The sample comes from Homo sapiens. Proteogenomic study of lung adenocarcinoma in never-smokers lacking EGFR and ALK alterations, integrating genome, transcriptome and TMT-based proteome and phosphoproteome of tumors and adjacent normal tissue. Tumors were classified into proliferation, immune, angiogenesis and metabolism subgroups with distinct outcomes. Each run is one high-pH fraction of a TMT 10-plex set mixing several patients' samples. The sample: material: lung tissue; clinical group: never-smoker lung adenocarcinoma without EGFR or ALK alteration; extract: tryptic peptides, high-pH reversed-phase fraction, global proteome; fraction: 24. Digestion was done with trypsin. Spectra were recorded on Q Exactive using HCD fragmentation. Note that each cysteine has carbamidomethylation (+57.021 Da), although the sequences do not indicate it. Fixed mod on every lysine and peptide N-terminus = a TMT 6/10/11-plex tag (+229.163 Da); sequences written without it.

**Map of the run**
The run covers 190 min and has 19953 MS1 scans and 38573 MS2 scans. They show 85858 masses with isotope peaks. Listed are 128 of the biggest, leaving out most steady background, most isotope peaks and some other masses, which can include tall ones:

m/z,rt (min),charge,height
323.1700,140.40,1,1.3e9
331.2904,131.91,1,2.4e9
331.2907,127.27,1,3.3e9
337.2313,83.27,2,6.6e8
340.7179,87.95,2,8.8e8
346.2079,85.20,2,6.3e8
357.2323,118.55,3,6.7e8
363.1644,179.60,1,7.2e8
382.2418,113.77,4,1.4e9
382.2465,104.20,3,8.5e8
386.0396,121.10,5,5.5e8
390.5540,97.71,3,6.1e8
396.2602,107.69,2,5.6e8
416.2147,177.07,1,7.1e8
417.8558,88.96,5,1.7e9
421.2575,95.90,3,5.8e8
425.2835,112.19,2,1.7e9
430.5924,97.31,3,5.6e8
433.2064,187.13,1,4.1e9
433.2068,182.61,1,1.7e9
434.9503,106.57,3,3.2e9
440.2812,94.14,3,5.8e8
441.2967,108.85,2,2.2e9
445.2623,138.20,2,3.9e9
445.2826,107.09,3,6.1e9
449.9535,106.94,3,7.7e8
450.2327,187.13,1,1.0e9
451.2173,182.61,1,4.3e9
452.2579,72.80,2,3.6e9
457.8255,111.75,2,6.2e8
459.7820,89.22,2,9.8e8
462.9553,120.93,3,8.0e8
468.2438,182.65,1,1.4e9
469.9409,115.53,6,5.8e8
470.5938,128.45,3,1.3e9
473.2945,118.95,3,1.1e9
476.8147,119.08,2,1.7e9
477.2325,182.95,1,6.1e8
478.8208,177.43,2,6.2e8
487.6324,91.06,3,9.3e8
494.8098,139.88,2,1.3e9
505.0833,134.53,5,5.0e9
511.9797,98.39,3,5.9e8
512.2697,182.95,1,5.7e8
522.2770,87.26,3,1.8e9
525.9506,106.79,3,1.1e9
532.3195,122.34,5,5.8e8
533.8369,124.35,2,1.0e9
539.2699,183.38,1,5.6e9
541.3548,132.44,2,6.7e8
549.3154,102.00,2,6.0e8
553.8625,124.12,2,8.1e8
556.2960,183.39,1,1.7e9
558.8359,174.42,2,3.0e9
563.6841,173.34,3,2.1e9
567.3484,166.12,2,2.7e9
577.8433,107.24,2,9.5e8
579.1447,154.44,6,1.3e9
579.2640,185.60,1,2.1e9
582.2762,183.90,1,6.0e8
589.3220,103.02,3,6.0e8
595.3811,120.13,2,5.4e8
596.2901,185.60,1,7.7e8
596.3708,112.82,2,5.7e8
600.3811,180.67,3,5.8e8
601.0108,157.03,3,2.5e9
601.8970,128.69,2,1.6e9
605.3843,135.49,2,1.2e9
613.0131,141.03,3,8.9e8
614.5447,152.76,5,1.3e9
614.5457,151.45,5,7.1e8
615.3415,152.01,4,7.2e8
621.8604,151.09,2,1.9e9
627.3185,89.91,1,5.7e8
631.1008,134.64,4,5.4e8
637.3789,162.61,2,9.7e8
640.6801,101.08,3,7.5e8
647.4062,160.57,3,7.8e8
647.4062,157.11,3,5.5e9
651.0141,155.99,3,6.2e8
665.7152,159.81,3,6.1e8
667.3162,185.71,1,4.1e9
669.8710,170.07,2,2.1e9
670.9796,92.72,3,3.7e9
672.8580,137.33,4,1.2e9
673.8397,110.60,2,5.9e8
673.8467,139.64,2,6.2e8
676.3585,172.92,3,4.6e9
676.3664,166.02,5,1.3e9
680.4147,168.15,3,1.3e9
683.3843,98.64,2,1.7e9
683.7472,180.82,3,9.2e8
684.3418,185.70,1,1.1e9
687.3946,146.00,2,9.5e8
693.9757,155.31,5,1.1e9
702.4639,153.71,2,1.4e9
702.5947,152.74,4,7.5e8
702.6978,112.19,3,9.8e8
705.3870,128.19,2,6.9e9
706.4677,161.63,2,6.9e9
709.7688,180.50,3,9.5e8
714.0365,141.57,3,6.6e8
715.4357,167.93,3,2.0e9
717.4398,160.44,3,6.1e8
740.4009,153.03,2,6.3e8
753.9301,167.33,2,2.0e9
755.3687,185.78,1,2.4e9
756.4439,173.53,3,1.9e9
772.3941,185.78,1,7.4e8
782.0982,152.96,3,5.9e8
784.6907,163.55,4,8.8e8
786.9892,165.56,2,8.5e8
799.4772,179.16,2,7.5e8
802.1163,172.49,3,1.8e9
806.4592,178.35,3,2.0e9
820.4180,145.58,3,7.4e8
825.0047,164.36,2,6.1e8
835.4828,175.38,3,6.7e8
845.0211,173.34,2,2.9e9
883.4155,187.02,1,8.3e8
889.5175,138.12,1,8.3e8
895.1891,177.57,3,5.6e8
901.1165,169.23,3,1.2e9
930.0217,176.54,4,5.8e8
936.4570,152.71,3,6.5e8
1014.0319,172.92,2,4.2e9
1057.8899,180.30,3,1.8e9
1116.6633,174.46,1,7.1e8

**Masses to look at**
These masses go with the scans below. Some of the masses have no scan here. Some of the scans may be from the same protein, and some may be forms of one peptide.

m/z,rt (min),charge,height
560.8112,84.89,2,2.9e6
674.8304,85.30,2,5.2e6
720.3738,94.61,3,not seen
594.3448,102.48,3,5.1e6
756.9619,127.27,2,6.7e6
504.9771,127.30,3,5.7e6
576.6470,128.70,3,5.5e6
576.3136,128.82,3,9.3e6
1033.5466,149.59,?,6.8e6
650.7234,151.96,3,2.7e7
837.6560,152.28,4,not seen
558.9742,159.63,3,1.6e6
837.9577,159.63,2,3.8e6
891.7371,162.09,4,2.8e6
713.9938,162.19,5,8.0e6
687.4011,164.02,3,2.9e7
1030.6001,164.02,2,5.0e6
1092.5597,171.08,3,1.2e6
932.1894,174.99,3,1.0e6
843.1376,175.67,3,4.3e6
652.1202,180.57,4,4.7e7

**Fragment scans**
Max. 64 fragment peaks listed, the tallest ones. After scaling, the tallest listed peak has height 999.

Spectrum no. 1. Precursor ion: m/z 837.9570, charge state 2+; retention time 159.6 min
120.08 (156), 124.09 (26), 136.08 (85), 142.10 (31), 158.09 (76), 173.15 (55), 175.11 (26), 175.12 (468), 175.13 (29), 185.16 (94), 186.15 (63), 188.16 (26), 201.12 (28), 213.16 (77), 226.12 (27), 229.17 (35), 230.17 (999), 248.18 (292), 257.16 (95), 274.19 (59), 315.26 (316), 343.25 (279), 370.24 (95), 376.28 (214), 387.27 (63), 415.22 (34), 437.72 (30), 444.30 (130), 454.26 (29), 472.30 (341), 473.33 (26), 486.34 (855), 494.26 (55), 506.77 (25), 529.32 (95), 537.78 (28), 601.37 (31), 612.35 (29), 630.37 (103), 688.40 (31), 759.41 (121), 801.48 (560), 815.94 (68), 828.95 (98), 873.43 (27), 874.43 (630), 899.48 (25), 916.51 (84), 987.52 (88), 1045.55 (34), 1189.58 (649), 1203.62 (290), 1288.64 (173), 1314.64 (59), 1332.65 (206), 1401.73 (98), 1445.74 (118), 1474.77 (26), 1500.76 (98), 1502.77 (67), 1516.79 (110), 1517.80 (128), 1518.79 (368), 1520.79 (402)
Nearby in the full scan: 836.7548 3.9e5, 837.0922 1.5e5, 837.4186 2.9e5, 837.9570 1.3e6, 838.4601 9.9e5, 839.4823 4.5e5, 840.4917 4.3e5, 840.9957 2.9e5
Peak labels: 230.17 is whole tag, 486.34 is y4, 1189.58 is b9, 874.43 is b6, 801.48 is y7, 175.12 is y1, 472.30 is b2, 315.26 is a1, 1203.62 is y11, 343.25 is b1, 1332.65 is y12, 1288.64 is b10, 444.30 is a2, 759.41 is b5, 630.37 is b4, 828.95 is parent-H2O 2+, 1401.73 is b11, 529.32 is b3, 370.24 is y3-NH3, 257.16 is y2-NH3, 185.16 is int VL-CO, 987.52 is b7, 916.51 is y8, 213.16 is int VL, 158.09 is y1-NH3, 387.27 is y3, 274.19 is y2, 1314.64 is y12-H2O, 415.22 is int LSDV, 1045.55 is y9, 601.37 is y5, 688.40 is y6, 612.35 is b4-H2O, 201.12 is int LS, 899.48 is y8-NH3
Plausible peptides:
* LEGTEDLSDVLVR (99%)

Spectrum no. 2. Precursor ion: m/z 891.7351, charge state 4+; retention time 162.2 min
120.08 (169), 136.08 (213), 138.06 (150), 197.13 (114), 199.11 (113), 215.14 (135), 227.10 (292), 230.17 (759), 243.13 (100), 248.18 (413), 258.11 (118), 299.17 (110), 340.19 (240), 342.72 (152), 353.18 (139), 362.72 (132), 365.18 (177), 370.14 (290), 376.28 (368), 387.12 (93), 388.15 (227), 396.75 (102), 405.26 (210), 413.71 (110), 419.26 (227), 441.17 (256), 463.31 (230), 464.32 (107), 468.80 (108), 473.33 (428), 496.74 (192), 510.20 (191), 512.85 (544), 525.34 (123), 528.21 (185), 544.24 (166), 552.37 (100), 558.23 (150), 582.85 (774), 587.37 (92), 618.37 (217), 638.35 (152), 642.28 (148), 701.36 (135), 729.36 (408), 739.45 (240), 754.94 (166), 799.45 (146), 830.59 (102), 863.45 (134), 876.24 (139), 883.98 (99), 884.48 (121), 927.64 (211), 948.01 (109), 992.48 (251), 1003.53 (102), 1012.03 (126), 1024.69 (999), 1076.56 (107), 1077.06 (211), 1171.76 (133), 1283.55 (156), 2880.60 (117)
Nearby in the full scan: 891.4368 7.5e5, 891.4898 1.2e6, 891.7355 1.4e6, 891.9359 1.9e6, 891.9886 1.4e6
Peak labels: 230.17 is whole tag, 376.28 is y1, 739.45 is y4, 463.31 is y2, 136.08 is Y immonium, 1077.06 is y16 2+ isotope, 754.94 is y11 2+, 1012.03 is y15 2+, 884.48 is b6-NH3, 948.01 is y14 2+, 1076.56 is y16 2+, 1003.53 is y15-NH3 2+, 883.98 is y13 2+
Plausible peptides:
* RTPM(ox)GIVLDALEQQEEGINRLTDYISK (90%)

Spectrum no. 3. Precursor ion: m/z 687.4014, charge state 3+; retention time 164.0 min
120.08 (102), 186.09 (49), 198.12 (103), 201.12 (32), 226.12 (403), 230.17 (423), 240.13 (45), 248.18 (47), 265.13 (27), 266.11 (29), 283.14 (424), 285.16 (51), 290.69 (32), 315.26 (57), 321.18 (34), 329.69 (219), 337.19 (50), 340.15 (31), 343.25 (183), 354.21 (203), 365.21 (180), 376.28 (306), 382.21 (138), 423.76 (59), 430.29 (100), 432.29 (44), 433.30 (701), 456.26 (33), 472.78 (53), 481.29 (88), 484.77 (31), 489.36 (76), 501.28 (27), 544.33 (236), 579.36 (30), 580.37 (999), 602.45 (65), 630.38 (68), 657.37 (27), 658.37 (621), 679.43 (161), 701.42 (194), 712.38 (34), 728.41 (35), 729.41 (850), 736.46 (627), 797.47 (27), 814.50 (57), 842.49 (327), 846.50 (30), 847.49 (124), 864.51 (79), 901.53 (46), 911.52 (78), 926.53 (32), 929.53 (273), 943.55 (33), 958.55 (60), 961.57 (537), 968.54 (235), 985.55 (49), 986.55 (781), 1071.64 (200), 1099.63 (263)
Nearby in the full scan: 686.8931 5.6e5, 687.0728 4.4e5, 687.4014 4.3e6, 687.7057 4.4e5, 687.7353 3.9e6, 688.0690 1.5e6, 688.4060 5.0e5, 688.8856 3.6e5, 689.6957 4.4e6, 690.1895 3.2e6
Peak labels: 580.37 is y3, 729.41 is b5, 986.55 is b8, 433.30 is y2, 736.46 is y5, 658.37 is b4, 961.57 is y7, 283.14 is int PQG, 230.17 is whole tag, 226.12 is int PQ, 842.49 is b6, 376.28 is y1, 929.53 is b7, 1099.63 is b9, 544.33 is b3, 968.54 is b8-H2O, 1071.64 is a9, 701.42 is a5, 343.25 is b1, 679.43 is y4, 382.21 is int PQGV, 847.49 is y6-NH3, 198.12 is int PQ-CO, 120.08 is F immonium, 430.29 is b2, 481.29 is y7 2+, 864.51 is y6, 911.52 is b7-H2O, 630.38 is a4, 958.55 is a8, 814.50 is a6, 315.26 is a1, 472.78 is y7-NH3 2+, 285.16 is int QGV, 186.09 is int NA, 901.53 is a7, 712.38 is b5-NH3, 290.69 is y3 2+, 201.12 is int LS
Plausible peptides:
* LSNNALSGLPQGVFGK (99%)

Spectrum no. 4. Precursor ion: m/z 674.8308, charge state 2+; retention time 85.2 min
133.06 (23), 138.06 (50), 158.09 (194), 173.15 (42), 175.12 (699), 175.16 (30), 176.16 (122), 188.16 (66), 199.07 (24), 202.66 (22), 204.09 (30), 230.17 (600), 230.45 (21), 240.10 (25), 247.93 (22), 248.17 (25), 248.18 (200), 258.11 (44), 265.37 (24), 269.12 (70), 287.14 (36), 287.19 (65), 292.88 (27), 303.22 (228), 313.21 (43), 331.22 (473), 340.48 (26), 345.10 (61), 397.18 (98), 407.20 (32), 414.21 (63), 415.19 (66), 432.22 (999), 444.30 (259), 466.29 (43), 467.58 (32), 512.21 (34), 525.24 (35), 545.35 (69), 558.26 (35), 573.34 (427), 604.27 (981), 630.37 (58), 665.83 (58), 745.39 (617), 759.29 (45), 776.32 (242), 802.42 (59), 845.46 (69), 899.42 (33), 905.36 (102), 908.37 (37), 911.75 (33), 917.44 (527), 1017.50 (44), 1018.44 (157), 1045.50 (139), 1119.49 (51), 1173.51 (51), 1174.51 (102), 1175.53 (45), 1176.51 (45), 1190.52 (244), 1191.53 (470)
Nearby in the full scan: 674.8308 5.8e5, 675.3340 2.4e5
Peak labels: 432.22 is y3, 604.27 is y5, 175.12 is y1, 745.39 is b5, 230.17 is whole tag, 917.44 is b7, 331.22 is b1, 573.34 is b3, 444.30 is b2, 776.32 is y7, 303.22 is a1, 158.09 is y1-NH3, 1018.44 is y9, 1045.50 is b8, 905.36 is y8, 545.35 is a3, 415.19 is y3-NH3, 414.21 is y3-H2O, 345.10 is int GDGD, 802.42 is b6, 630.37 is b4, 665.83 is parent-H2O 2+, 759.29 is y7-NH3, 258.11 is int QE, 1017.50 is a8, 287.14 is y2-NH3, 240.10 is int QE-H2O
Plausible peptides:
* TLEGDGDQER (99%)

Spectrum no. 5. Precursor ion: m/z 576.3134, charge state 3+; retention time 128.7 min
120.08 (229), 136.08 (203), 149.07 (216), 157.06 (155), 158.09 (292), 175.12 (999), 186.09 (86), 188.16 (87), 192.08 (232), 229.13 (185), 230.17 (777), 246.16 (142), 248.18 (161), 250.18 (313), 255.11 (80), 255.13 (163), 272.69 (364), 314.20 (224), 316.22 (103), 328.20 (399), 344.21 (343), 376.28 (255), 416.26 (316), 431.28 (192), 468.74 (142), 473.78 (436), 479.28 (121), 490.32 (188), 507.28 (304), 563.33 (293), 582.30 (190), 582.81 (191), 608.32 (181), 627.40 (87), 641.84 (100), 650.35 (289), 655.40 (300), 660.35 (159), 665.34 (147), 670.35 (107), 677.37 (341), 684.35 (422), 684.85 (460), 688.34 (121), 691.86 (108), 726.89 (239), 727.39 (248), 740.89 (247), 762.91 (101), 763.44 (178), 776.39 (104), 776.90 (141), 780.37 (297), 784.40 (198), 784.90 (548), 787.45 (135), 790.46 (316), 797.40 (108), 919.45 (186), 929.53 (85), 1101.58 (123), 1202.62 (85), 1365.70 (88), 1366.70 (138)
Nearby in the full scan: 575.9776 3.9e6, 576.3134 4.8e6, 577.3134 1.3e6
Peak labels: 175.12 is y1, 230.17 is whole tag, 684.85 is b10 2+ isotope, 473.78 is y8 2+, 684.35 is b10 2+, 344.21 is b1, 677.37 is y6, 416.26 is y4, 790.46 is y7, 507.28 is b2, 780.37 is b5, 563.33 is y5, 158.09 is y1-NH3, 740.89 is b11 2+, 120.08 is F immonium, 136.08 is Y immonium, 582.81 is b8 2+ isotope, 582.30 is b8 2+, 919.45 is b6-NH3, 229.13 is y2-NH3, 608.32 is b3, 660.35 is y6-NH3, 665.34 is b4, 246.16 is y2, 468.74 is b6 2+, 1366.70 is y12-NH3 isotope, 1101.58 is y10-NH3, 479.28 is a2, 691.86 is y12 2+, 316.22 is a1, 1365.70 is y12-NH3, 1202.62 is y11-NH3, 929.53 is y8-NH3
Plausible peptides:
* NYTGDRLNFGLAR via the M+1 peak (99%)

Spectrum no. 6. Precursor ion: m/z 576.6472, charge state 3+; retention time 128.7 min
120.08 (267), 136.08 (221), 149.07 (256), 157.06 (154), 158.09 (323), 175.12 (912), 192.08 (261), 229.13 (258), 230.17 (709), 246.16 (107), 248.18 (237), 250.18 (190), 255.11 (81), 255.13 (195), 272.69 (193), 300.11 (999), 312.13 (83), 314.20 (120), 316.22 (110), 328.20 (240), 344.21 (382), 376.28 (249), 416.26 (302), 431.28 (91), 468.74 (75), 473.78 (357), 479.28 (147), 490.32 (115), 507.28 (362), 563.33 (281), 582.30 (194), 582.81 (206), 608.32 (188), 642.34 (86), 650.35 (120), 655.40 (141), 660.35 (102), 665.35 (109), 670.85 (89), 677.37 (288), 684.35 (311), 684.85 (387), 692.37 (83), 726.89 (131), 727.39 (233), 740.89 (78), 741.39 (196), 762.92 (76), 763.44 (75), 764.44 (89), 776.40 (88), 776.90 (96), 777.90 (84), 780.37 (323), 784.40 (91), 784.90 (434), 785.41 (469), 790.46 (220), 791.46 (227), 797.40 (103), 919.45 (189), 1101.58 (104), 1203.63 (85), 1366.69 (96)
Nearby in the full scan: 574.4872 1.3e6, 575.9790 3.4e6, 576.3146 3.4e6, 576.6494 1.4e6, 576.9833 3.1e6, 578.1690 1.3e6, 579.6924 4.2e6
Peak labels: 175.12 is y1, 230.17 is whole tag, 684.85 is b10 2+ isotope, 344.21 is b1, 507.28 is b2, 473.78 is y8 2+, 780.37 is b5, 158.09 is y1-NH3, 684.35 is b10 2+, 416.26 is y4, 677.37 is y6, 563.33 is y5, 120.08 is F immonium, 229.13 is y2-NH3, 791.46 is y7 isotope, 136.08 is Y immonium, 790.46 is y7, 582.81 is b8 2+ isotope, 741.39 is b11 2+ isotope, 582.30 is b8 2+, 919.45 is b6-NH3, 608.32 is b3, 479.28 is a2, 316.22 is a1, 665.35 is b4, 246.16 is y2, 1101.58 is y10-NH3, 660.35 is y6-NH3, 740.89 is b11 2+, 468.74 is b6 2+
Plausible peptides:
* NYTGDRLNFGLAR via the M+2 peak (99%)

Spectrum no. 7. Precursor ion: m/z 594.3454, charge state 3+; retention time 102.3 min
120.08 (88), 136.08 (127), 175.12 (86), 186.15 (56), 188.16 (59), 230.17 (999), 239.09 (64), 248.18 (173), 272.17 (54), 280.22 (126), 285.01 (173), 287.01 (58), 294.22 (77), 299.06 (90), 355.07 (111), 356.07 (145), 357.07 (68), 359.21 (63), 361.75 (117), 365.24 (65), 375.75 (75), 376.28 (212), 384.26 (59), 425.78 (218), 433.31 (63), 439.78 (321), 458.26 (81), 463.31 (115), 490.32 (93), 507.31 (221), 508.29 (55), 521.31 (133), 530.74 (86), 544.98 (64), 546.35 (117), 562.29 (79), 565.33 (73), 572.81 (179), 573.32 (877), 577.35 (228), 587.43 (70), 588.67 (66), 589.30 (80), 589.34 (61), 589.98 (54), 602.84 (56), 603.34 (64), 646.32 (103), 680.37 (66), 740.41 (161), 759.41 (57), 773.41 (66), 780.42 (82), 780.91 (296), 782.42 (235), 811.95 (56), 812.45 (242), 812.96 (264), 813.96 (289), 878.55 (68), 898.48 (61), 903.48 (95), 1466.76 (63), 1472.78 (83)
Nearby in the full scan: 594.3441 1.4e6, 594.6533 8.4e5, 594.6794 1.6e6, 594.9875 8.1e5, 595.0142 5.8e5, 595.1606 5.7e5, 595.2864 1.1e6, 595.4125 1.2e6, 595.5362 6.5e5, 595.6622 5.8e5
Peak labels: 230.17 is whole tag, 439.78 is b3 2+, 577.35 is y3, 376.28 is y1, 740.41 is y4, 521.31 is b4 2+, 136.08 is Y immonium, 903.48 is y5, 490.32 is y2, 294.22 is b1 2+, 375.75 is b2 2+, 587.43 is b1, 878.55 is b3, 588.67 is parent-NH3 3+, 603.34 is b5 2+ isotope, 602.84 is b5 2+
Plausible peptides:
* KYQYYSNK (99%)

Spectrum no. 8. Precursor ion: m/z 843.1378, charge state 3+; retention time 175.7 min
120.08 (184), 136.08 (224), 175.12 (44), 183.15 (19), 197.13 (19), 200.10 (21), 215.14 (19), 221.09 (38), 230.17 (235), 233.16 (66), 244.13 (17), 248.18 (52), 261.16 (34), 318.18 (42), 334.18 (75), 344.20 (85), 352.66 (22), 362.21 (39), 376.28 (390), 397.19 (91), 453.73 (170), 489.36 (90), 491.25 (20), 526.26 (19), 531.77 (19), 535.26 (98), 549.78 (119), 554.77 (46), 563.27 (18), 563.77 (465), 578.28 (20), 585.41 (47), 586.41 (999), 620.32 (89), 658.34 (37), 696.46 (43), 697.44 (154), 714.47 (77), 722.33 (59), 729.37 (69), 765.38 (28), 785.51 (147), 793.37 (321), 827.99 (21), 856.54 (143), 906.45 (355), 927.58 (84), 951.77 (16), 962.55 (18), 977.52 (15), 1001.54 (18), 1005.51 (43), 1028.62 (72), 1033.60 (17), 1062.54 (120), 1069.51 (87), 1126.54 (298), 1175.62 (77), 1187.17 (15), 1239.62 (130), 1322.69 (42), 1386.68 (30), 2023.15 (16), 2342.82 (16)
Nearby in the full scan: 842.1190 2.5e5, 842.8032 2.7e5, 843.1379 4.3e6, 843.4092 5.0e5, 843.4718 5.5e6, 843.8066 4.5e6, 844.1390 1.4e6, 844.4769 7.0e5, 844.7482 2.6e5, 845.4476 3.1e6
Peak labels: 586.41 is y3, 376.28 is y1, 906.45 is b8, 793.37 is b7, 1126.54 is b10, 230.17 is whole tag, 136.08 is Y immonium, 120.08 is F immonium, 697.44 is y4-NH3, 785.51 is y5, 856.54 is y6, 1239.62 is b11, 1062.54 is b10-CH4SO, 489.36 is y2, 1069.51 is b9, 344.20 is int FLT-H2O, 927.58 is y7, 1175.62 is b11-CH4SO, 714.47 is y4, 334.18 is int LYG, 1028.62 is y8, 729.37 is b7-CH4SO, 233.16 is int LF-CO, 722.33 is b6, 1005.51 is b9-CH4SO, 696.46 is y4-H2O, 318.18 is int GLF, 1322.69 is b12-CH4SO, 362.21 is int FLT, 221.09 is int YG, 658.34 is b6-CH4SO, 261.16 is int LF, 1386.68 is b12, 765.38 is a7, 200.10 is int AQ, 578.28 is b4, 491.25 is b3, 197.13 is int LT-H2O, 215.14 is int LT, 244.13 is int TAA
Plausible peptides:
* M(ox)GGSSGALYGLFLTAAAQPLK (99%)

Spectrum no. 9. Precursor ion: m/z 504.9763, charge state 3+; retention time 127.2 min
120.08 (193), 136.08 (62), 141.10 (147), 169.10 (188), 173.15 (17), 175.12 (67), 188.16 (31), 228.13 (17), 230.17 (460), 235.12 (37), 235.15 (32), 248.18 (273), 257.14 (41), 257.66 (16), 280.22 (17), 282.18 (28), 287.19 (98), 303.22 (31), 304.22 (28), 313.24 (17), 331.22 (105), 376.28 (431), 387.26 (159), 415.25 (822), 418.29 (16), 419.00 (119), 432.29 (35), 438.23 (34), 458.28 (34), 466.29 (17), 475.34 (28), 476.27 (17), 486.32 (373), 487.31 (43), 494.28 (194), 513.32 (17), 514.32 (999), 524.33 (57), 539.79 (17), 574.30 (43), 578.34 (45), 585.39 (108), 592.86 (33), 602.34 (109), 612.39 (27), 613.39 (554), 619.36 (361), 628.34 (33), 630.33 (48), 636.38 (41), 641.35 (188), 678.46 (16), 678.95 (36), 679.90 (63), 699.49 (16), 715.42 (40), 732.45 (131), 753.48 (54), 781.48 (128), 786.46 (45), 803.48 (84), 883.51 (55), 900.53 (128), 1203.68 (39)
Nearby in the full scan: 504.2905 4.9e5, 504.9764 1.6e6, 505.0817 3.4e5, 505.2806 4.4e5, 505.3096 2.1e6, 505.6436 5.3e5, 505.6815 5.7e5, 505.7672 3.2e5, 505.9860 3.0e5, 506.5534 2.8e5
Peak labels: 514.32 is b3, 415.25 is b2, 613.39 is b4, 230.17 is whole tag, 376.28 is y1, 486.32 is a3, 619.36 is y3, 169.10 is int PA, 387.26 is a2, 141.10 is int PA-CO, 732.45 is y4, 781.48 is b6, 900.53 is y6, 602.34 is y3-NH3, 585.39 is a4, 287.19 is b1, 803.48 is y5, 883.51 is y6-NH3, 753.48 is a6, 786.46 is y5-NH3, 487.31 is y2-H2O, 715.42 is y4-NH3, 282.18 is int PAL, 228.13 is int QV
Plausible peptides:
* GQVVPALNEK (99%)

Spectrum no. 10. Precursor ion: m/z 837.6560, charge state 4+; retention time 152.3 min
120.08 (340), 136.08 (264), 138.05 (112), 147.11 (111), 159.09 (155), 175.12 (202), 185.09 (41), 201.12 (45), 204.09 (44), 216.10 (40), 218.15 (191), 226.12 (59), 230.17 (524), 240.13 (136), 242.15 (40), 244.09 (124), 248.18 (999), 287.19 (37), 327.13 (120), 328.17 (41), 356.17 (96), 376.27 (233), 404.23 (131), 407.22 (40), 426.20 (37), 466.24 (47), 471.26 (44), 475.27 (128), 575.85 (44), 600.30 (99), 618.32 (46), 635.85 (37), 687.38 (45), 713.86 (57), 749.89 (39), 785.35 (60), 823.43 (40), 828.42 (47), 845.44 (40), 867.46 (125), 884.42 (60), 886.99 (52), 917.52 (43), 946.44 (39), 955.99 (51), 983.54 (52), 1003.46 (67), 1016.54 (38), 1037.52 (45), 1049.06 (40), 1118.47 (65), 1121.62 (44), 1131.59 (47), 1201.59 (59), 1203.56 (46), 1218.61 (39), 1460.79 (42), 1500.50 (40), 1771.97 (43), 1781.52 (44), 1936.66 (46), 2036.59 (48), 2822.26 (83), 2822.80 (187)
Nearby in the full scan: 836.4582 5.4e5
Peak labels: nothing assigned
Plausible peptides: unidentified

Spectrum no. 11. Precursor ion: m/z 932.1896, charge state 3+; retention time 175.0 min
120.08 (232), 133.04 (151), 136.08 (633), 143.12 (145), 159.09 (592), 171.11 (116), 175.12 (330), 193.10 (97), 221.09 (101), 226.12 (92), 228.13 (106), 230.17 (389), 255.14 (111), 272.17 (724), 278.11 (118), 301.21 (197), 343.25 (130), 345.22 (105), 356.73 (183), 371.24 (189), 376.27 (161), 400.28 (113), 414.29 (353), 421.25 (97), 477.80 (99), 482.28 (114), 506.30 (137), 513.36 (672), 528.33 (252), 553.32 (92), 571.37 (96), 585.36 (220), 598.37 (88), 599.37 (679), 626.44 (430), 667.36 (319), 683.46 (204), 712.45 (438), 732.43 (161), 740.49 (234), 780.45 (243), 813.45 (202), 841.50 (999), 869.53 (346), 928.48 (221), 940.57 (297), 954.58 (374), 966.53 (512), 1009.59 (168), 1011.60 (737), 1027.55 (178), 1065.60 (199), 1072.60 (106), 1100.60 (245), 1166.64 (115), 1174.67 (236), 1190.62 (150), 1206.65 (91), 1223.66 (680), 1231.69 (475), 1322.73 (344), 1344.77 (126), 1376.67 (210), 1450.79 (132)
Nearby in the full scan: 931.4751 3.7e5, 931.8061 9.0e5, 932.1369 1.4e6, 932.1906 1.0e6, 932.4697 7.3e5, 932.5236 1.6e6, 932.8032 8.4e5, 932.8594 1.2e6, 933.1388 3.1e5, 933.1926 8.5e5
Peak labels: 841.50 is b6, 1011.60 is b8, 1223.66 is y11, 599.37 is b4, 136.08 is Y immonium, 159.09 is W immonium, 966.53 is y8, 1231.69 is b10, 712.45 is b5, 230.17 is whole tag, 954.58 is b7, 1322.73 is y12, 175.12 is y1, 667.36 is y6, 528.33 is b3, 780.45 is y7, 1174.67 is b9, 1065.60 is y9, 143.12 is int LG-CO, 1450.79 is y13, 343.25 is b1, 1344.77 is b11, 278.11 is int GYG, 171.11 is int LG, 1166.64 is y10, 482.28 is y4, 400.28 is b2, 228.13 is int QV, 345.22 is y3, 221.09 is int GY, 193.10 is int GY-CO, 571.37 is a4, 553.32 is y5
Plausible peptides:
* LGQALELGYGLQVGTVWINAHGLR (99%)

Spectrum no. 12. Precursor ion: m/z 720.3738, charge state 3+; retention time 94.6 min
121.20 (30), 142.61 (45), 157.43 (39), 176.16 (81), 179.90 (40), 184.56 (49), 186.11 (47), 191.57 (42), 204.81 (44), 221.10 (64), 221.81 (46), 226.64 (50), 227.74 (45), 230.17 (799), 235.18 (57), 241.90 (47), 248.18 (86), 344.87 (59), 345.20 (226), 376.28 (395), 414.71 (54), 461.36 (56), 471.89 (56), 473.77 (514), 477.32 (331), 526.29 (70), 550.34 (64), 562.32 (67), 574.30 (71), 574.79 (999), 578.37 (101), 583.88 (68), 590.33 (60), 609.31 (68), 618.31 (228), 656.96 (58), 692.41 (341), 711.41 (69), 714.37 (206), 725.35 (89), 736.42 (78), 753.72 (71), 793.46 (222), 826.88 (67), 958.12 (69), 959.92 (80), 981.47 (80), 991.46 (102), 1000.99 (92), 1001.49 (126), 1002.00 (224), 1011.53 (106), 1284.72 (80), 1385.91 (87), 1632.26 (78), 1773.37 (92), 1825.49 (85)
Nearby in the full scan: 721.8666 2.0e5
Peak labels: 574.79 is b6 2+, 230.17 is whole tag, 473.77 is b4 2+, 376.28 is y1, 692.41 is y4, 477.32 is y2, 618.31 is b7 2+, 345.20 is b1, 793.46 is y5, 714.37 is parent-H2O 3+, 1011.53 is y7, 578.37 is y3, 725.35 is b9-H2O 2+, 609.31 is b7-H2O 2+
Plausible peptides:
* DKEDSDSMTNTTK (99%)

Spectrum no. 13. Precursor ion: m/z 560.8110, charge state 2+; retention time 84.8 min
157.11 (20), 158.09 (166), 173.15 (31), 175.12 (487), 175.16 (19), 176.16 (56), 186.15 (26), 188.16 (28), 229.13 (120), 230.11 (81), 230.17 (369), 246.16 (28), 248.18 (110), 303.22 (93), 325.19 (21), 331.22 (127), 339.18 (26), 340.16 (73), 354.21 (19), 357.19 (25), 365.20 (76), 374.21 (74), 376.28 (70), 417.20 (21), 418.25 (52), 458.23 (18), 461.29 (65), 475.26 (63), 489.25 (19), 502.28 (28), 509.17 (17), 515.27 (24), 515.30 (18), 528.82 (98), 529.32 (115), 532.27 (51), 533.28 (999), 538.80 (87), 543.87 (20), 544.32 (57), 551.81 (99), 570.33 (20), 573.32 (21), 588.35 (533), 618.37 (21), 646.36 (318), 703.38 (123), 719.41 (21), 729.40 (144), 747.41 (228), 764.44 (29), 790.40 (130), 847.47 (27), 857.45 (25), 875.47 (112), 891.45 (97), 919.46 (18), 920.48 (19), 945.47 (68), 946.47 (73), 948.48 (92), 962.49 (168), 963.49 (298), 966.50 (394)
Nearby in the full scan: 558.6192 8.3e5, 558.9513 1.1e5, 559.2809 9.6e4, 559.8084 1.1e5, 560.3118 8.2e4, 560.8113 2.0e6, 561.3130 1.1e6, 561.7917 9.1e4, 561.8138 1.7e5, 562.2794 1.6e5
Peak labels: 533.28 is b3, 588.35 is y5, 175.12 is y1, 230.17 is whole tag, 646.36 is b4, 747.41 is b5, 158.09 is y1-NH3, 729.40 is b5-H2O, 790.40 is y7, 331.22 is b1, 703.38 is y6, 229.13 is y2-NH3, 875.47 is b6, 551.81 is parent-H2O 2+, 303.22 is a1, 230.11 is int TQ, 374.21 is y3, 475.26 is y4, 418.25 is b2, 246.16 is y2, 847.47 is a6, 857.45 is b6-H2O, 357.19 is y3-NH3, 515.27 is b3-H2O, 618.37 is a4, 719.41 is a5, 417.20 is int SDIT, 570.33 is y5-H2O, 157.11 is y1-H2O
Plausible peptides:
* TSDITQAR (99%)

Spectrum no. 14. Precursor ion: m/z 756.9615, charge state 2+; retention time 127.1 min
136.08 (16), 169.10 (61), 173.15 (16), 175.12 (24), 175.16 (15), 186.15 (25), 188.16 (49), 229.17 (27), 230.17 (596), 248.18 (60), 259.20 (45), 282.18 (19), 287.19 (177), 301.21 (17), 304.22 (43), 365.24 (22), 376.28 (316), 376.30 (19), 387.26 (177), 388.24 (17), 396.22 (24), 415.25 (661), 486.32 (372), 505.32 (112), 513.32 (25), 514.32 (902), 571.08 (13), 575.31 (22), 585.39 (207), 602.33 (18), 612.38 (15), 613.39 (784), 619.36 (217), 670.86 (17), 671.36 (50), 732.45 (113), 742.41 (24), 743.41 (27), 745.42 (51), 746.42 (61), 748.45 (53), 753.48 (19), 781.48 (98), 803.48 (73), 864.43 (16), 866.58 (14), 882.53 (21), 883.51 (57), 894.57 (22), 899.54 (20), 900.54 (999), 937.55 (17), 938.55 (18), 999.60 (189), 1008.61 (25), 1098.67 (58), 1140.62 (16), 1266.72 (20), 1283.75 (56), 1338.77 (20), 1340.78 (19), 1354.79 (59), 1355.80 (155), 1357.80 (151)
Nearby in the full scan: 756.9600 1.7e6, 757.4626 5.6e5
Same neutral mass as scan 9, in a different charge state and at about the same time. The peaks in common include scan 9's b3, b4, b6, y1, y3, y4, y5 and y6.
Peak labels: 900.54 is y6, 514.32 is b3, 613.39 is b4, 415.25 is b2, 230.17 is whole tag, 486.32 is a3, 376.28 is y1, 619.36 is y3, 585.39 is a4, 999.60 is y7, 287.19 is b1, 387.26 is a2, 732.45 is y4, 505.32 is y2, 781.48 is b6, 803.48 is y5, 169.10 is int PA, 1098.67 is y8, 883.51 is y6-NH3, 748.45 is parent-NH3 2+, 259.20 is a1, 1008.61 is b8, 396.22 is int PALN, 894.57 is b7, 882.53 is y6-H2O, 753.48 is a6, 282.18 is int PAL, 602.33 is y3-NH3
Plausible peptides:
* GQVVPALNEK (99%)

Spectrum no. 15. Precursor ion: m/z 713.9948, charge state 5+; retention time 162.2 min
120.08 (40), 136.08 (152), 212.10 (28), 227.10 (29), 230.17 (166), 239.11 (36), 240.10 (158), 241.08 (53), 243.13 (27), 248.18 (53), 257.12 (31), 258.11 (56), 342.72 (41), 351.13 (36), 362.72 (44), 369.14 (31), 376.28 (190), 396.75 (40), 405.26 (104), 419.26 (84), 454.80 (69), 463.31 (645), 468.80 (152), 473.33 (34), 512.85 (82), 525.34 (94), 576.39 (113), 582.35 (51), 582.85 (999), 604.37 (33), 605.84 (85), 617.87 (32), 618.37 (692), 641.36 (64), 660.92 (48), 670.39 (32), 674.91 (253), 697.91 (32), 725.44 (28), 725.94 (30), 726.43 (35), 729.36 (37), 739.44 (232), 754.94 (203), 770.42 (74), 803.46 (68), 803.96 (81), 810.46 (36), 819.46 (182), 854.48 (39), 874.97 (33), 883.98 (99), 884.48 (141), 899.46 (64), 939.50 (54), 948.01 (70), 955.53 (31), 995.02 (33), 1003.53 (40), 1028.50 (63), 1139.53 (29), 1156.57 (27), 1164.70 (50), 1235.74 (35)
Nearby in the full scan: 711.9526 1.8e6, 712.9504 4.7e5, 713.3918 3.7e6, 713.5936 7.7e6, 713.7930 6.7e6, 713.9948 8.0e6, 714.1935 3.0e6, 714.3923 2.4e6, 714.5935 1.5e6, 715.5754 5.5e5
Peak labels: 463.31 is y2, 754.94 is y11 2+, 376.28 is y1, 819.46 is y12 2+, 230.17 is whole tag, 136.08 is Y immonium, 884.48 is b6-NH3, 576.39 is y3, 883.98 is y13 2+, 605.84 is b9-H2O 2+, 770.42 is b5-H2O, 948.01 is y14 2+, 641.36 is b10-H2O 2+, 939.50 is y14-NH3 2+, 1164.70 is b9-CH4SO, 1003.53 is y15-NH3 2+, 854.48 is y5, 810.46 is y12-H2O 2+, 1235.74 is b10-CH4SO, 726.43 is y10 2+, 874.97 is y13-H2O 2+, 697.91 is b11-H2O 2+, 955.53 is y6
Plausible peptides:
* RTPM(ox)GIVLDALEQQEEGINRLTDYISK via the M+2 peak (65%)
* RTP(ox)MGIVLDALEQQEEGINRLTDYISK via the M+2 peak (20%)
The peaks do not settle the modification site.

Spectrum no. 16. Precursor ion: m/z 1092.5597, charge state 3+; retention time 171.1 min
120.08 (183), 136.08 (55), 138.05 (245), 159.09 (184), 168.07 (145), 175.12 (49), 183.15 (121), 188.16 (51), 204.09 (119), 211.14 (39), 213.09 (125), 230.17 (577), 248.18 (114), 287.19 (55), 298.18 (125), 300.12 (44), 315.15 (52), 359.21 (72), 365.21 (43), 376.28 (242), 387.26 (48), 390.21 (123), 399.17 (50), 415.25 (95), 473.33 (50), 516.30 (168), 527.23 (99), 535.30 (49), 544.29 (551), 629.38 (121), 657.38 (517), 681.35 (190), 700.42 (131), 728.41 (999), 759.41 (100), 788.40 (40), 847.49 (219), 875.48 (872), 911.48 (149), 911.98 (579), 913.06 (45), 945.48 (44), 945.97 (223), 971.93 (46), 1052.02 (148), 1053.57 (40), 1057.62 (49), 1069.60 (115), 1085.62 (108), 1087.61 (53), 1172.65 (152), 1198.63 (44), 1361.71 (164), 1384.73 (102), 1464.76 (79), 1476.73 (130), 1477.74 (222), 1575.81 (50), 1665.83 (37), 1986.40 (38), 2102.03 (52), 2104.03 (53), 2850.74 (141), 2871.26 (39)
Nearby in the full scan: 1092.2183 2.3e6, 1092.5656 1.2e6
Peak labels: 728.41 is b5, 875.48 is b6, 230.17 is whole tag, 544.29 is b3, 657.38 is b4, 376.28 is y1, 945.97 is y12 2+ isotope, 1477.74 is y9 isotope, 847.49 is a6, 681.35 is y8 2+, 159.09 is W immonium, 120.08 is F immonium, 516.30 is a3, 1361.71 is y8, 1172.65 is b9, 700.42 is a5, 1476.73 is y9, 298.18 is int PLS, 213.09 is int PD, 183.15 is int PL-CO, 629.38 is a4, 1069.60 is y6, 1085.62 is b8, 1384.73 is b11, 527.23 is int PDWQ, 415.25 is b2, 136.08 is Y immonium, 287.19 is b1, 315.15 is int WQ, 2102.03 is y14, 1575.81 is y10, 399.17 is int PDW, 535.30 is y6 2+, 1057.62 is a8, 387.26 is a2, 1198.63 is y7, 300.12 is int SPD, 945.48 is y12 2+, 788.40 is y10 2+, 211.14 is int PL
Plausible peptides:
* GQELAFPLSPDWQVDYESYTWRK via the M+2 peak (95%)

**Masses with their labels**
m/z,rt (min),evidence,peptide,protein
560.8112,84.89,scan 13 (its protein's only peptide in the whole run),TSDITQAR,IRF2 (rests on one peptide)
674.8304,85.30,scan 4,TLEGDGDQER,AHNAK2
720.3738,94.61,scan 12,DKEDSDSMTNTTK,AHNAK2
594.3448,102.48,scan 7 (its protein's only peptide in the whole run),KYQYYSNK,PLA2G2A (rests on one peptide)
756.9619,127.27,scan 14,GQVVPALNEK,CPN2
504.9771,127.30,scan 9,GQVVPALNEK,CPN2
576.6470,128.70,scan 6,NYTGDRLNFGLAR via the M+2 peak,TKFC
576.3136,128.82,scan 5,NYTGDRLNFGLAR via the M+1 peak,TKFC
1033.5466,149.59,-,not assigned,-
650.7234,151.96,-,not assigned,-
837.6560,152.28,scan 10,not assigned,-
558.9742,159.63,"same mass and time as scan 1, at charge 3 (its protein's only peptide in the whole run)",LEGTEDLSDVLVR,NCAPH (rests on one peptide)
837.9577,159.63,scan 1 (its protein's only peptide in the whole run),LEGTEDLSDVLVR,NCAPH (rests on one peptide)
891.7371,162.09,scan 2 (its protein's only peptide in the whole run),RTPM(ox)GIVLDALEQQEEGINRLTDYISK,ARL6IP5 (rests on one peptide)
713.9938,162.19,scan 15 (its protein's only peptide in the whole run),RTPM(ox)GIVLDALEQQEEGINRLTDYISK via the M+2 peak (site uncertain),ARL6IP5 (rests on one peptide)
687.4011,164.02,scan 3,LSNNALSGLPQGVFGK,CPN2
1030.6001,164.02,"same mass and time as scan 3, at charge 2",LSNNALSGLPQGVFGK,CPN2
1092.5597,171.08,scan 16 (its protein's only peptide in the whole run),GQELAFPLSPDWQVDYESYTWRK via the M+2 peak,EEF1G (rests on one peptide)
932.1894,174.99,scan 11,LGQALELGYGLQVGTVWINAHGLR,ALDH16A1
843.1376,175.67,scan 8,M(ox)GGSSGALYGLFLTAAAQPLK,TKFC
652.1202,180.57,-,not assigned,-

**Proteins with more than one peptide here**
- Scans 3, 9 and 14: 2 peptides of Carboxypeptidase N subunit 2 (CPN2, P22792). These scans cover residues 200-215 and 432-441 of its 545 residues.
- Scans 4 and 12: 2 peptides of Protein AHNAK2 (AHNAK2, Q8IVF2). These scans cover residues 232-241 and 635-647 of its 5795 residues.
- Scans 5, 6 and 8: 2 peptides of Triokinase/FMN cyclase (TKFC, Q3LXA3). These scans cover residues 110-122 and 443-463 of its 575 residues.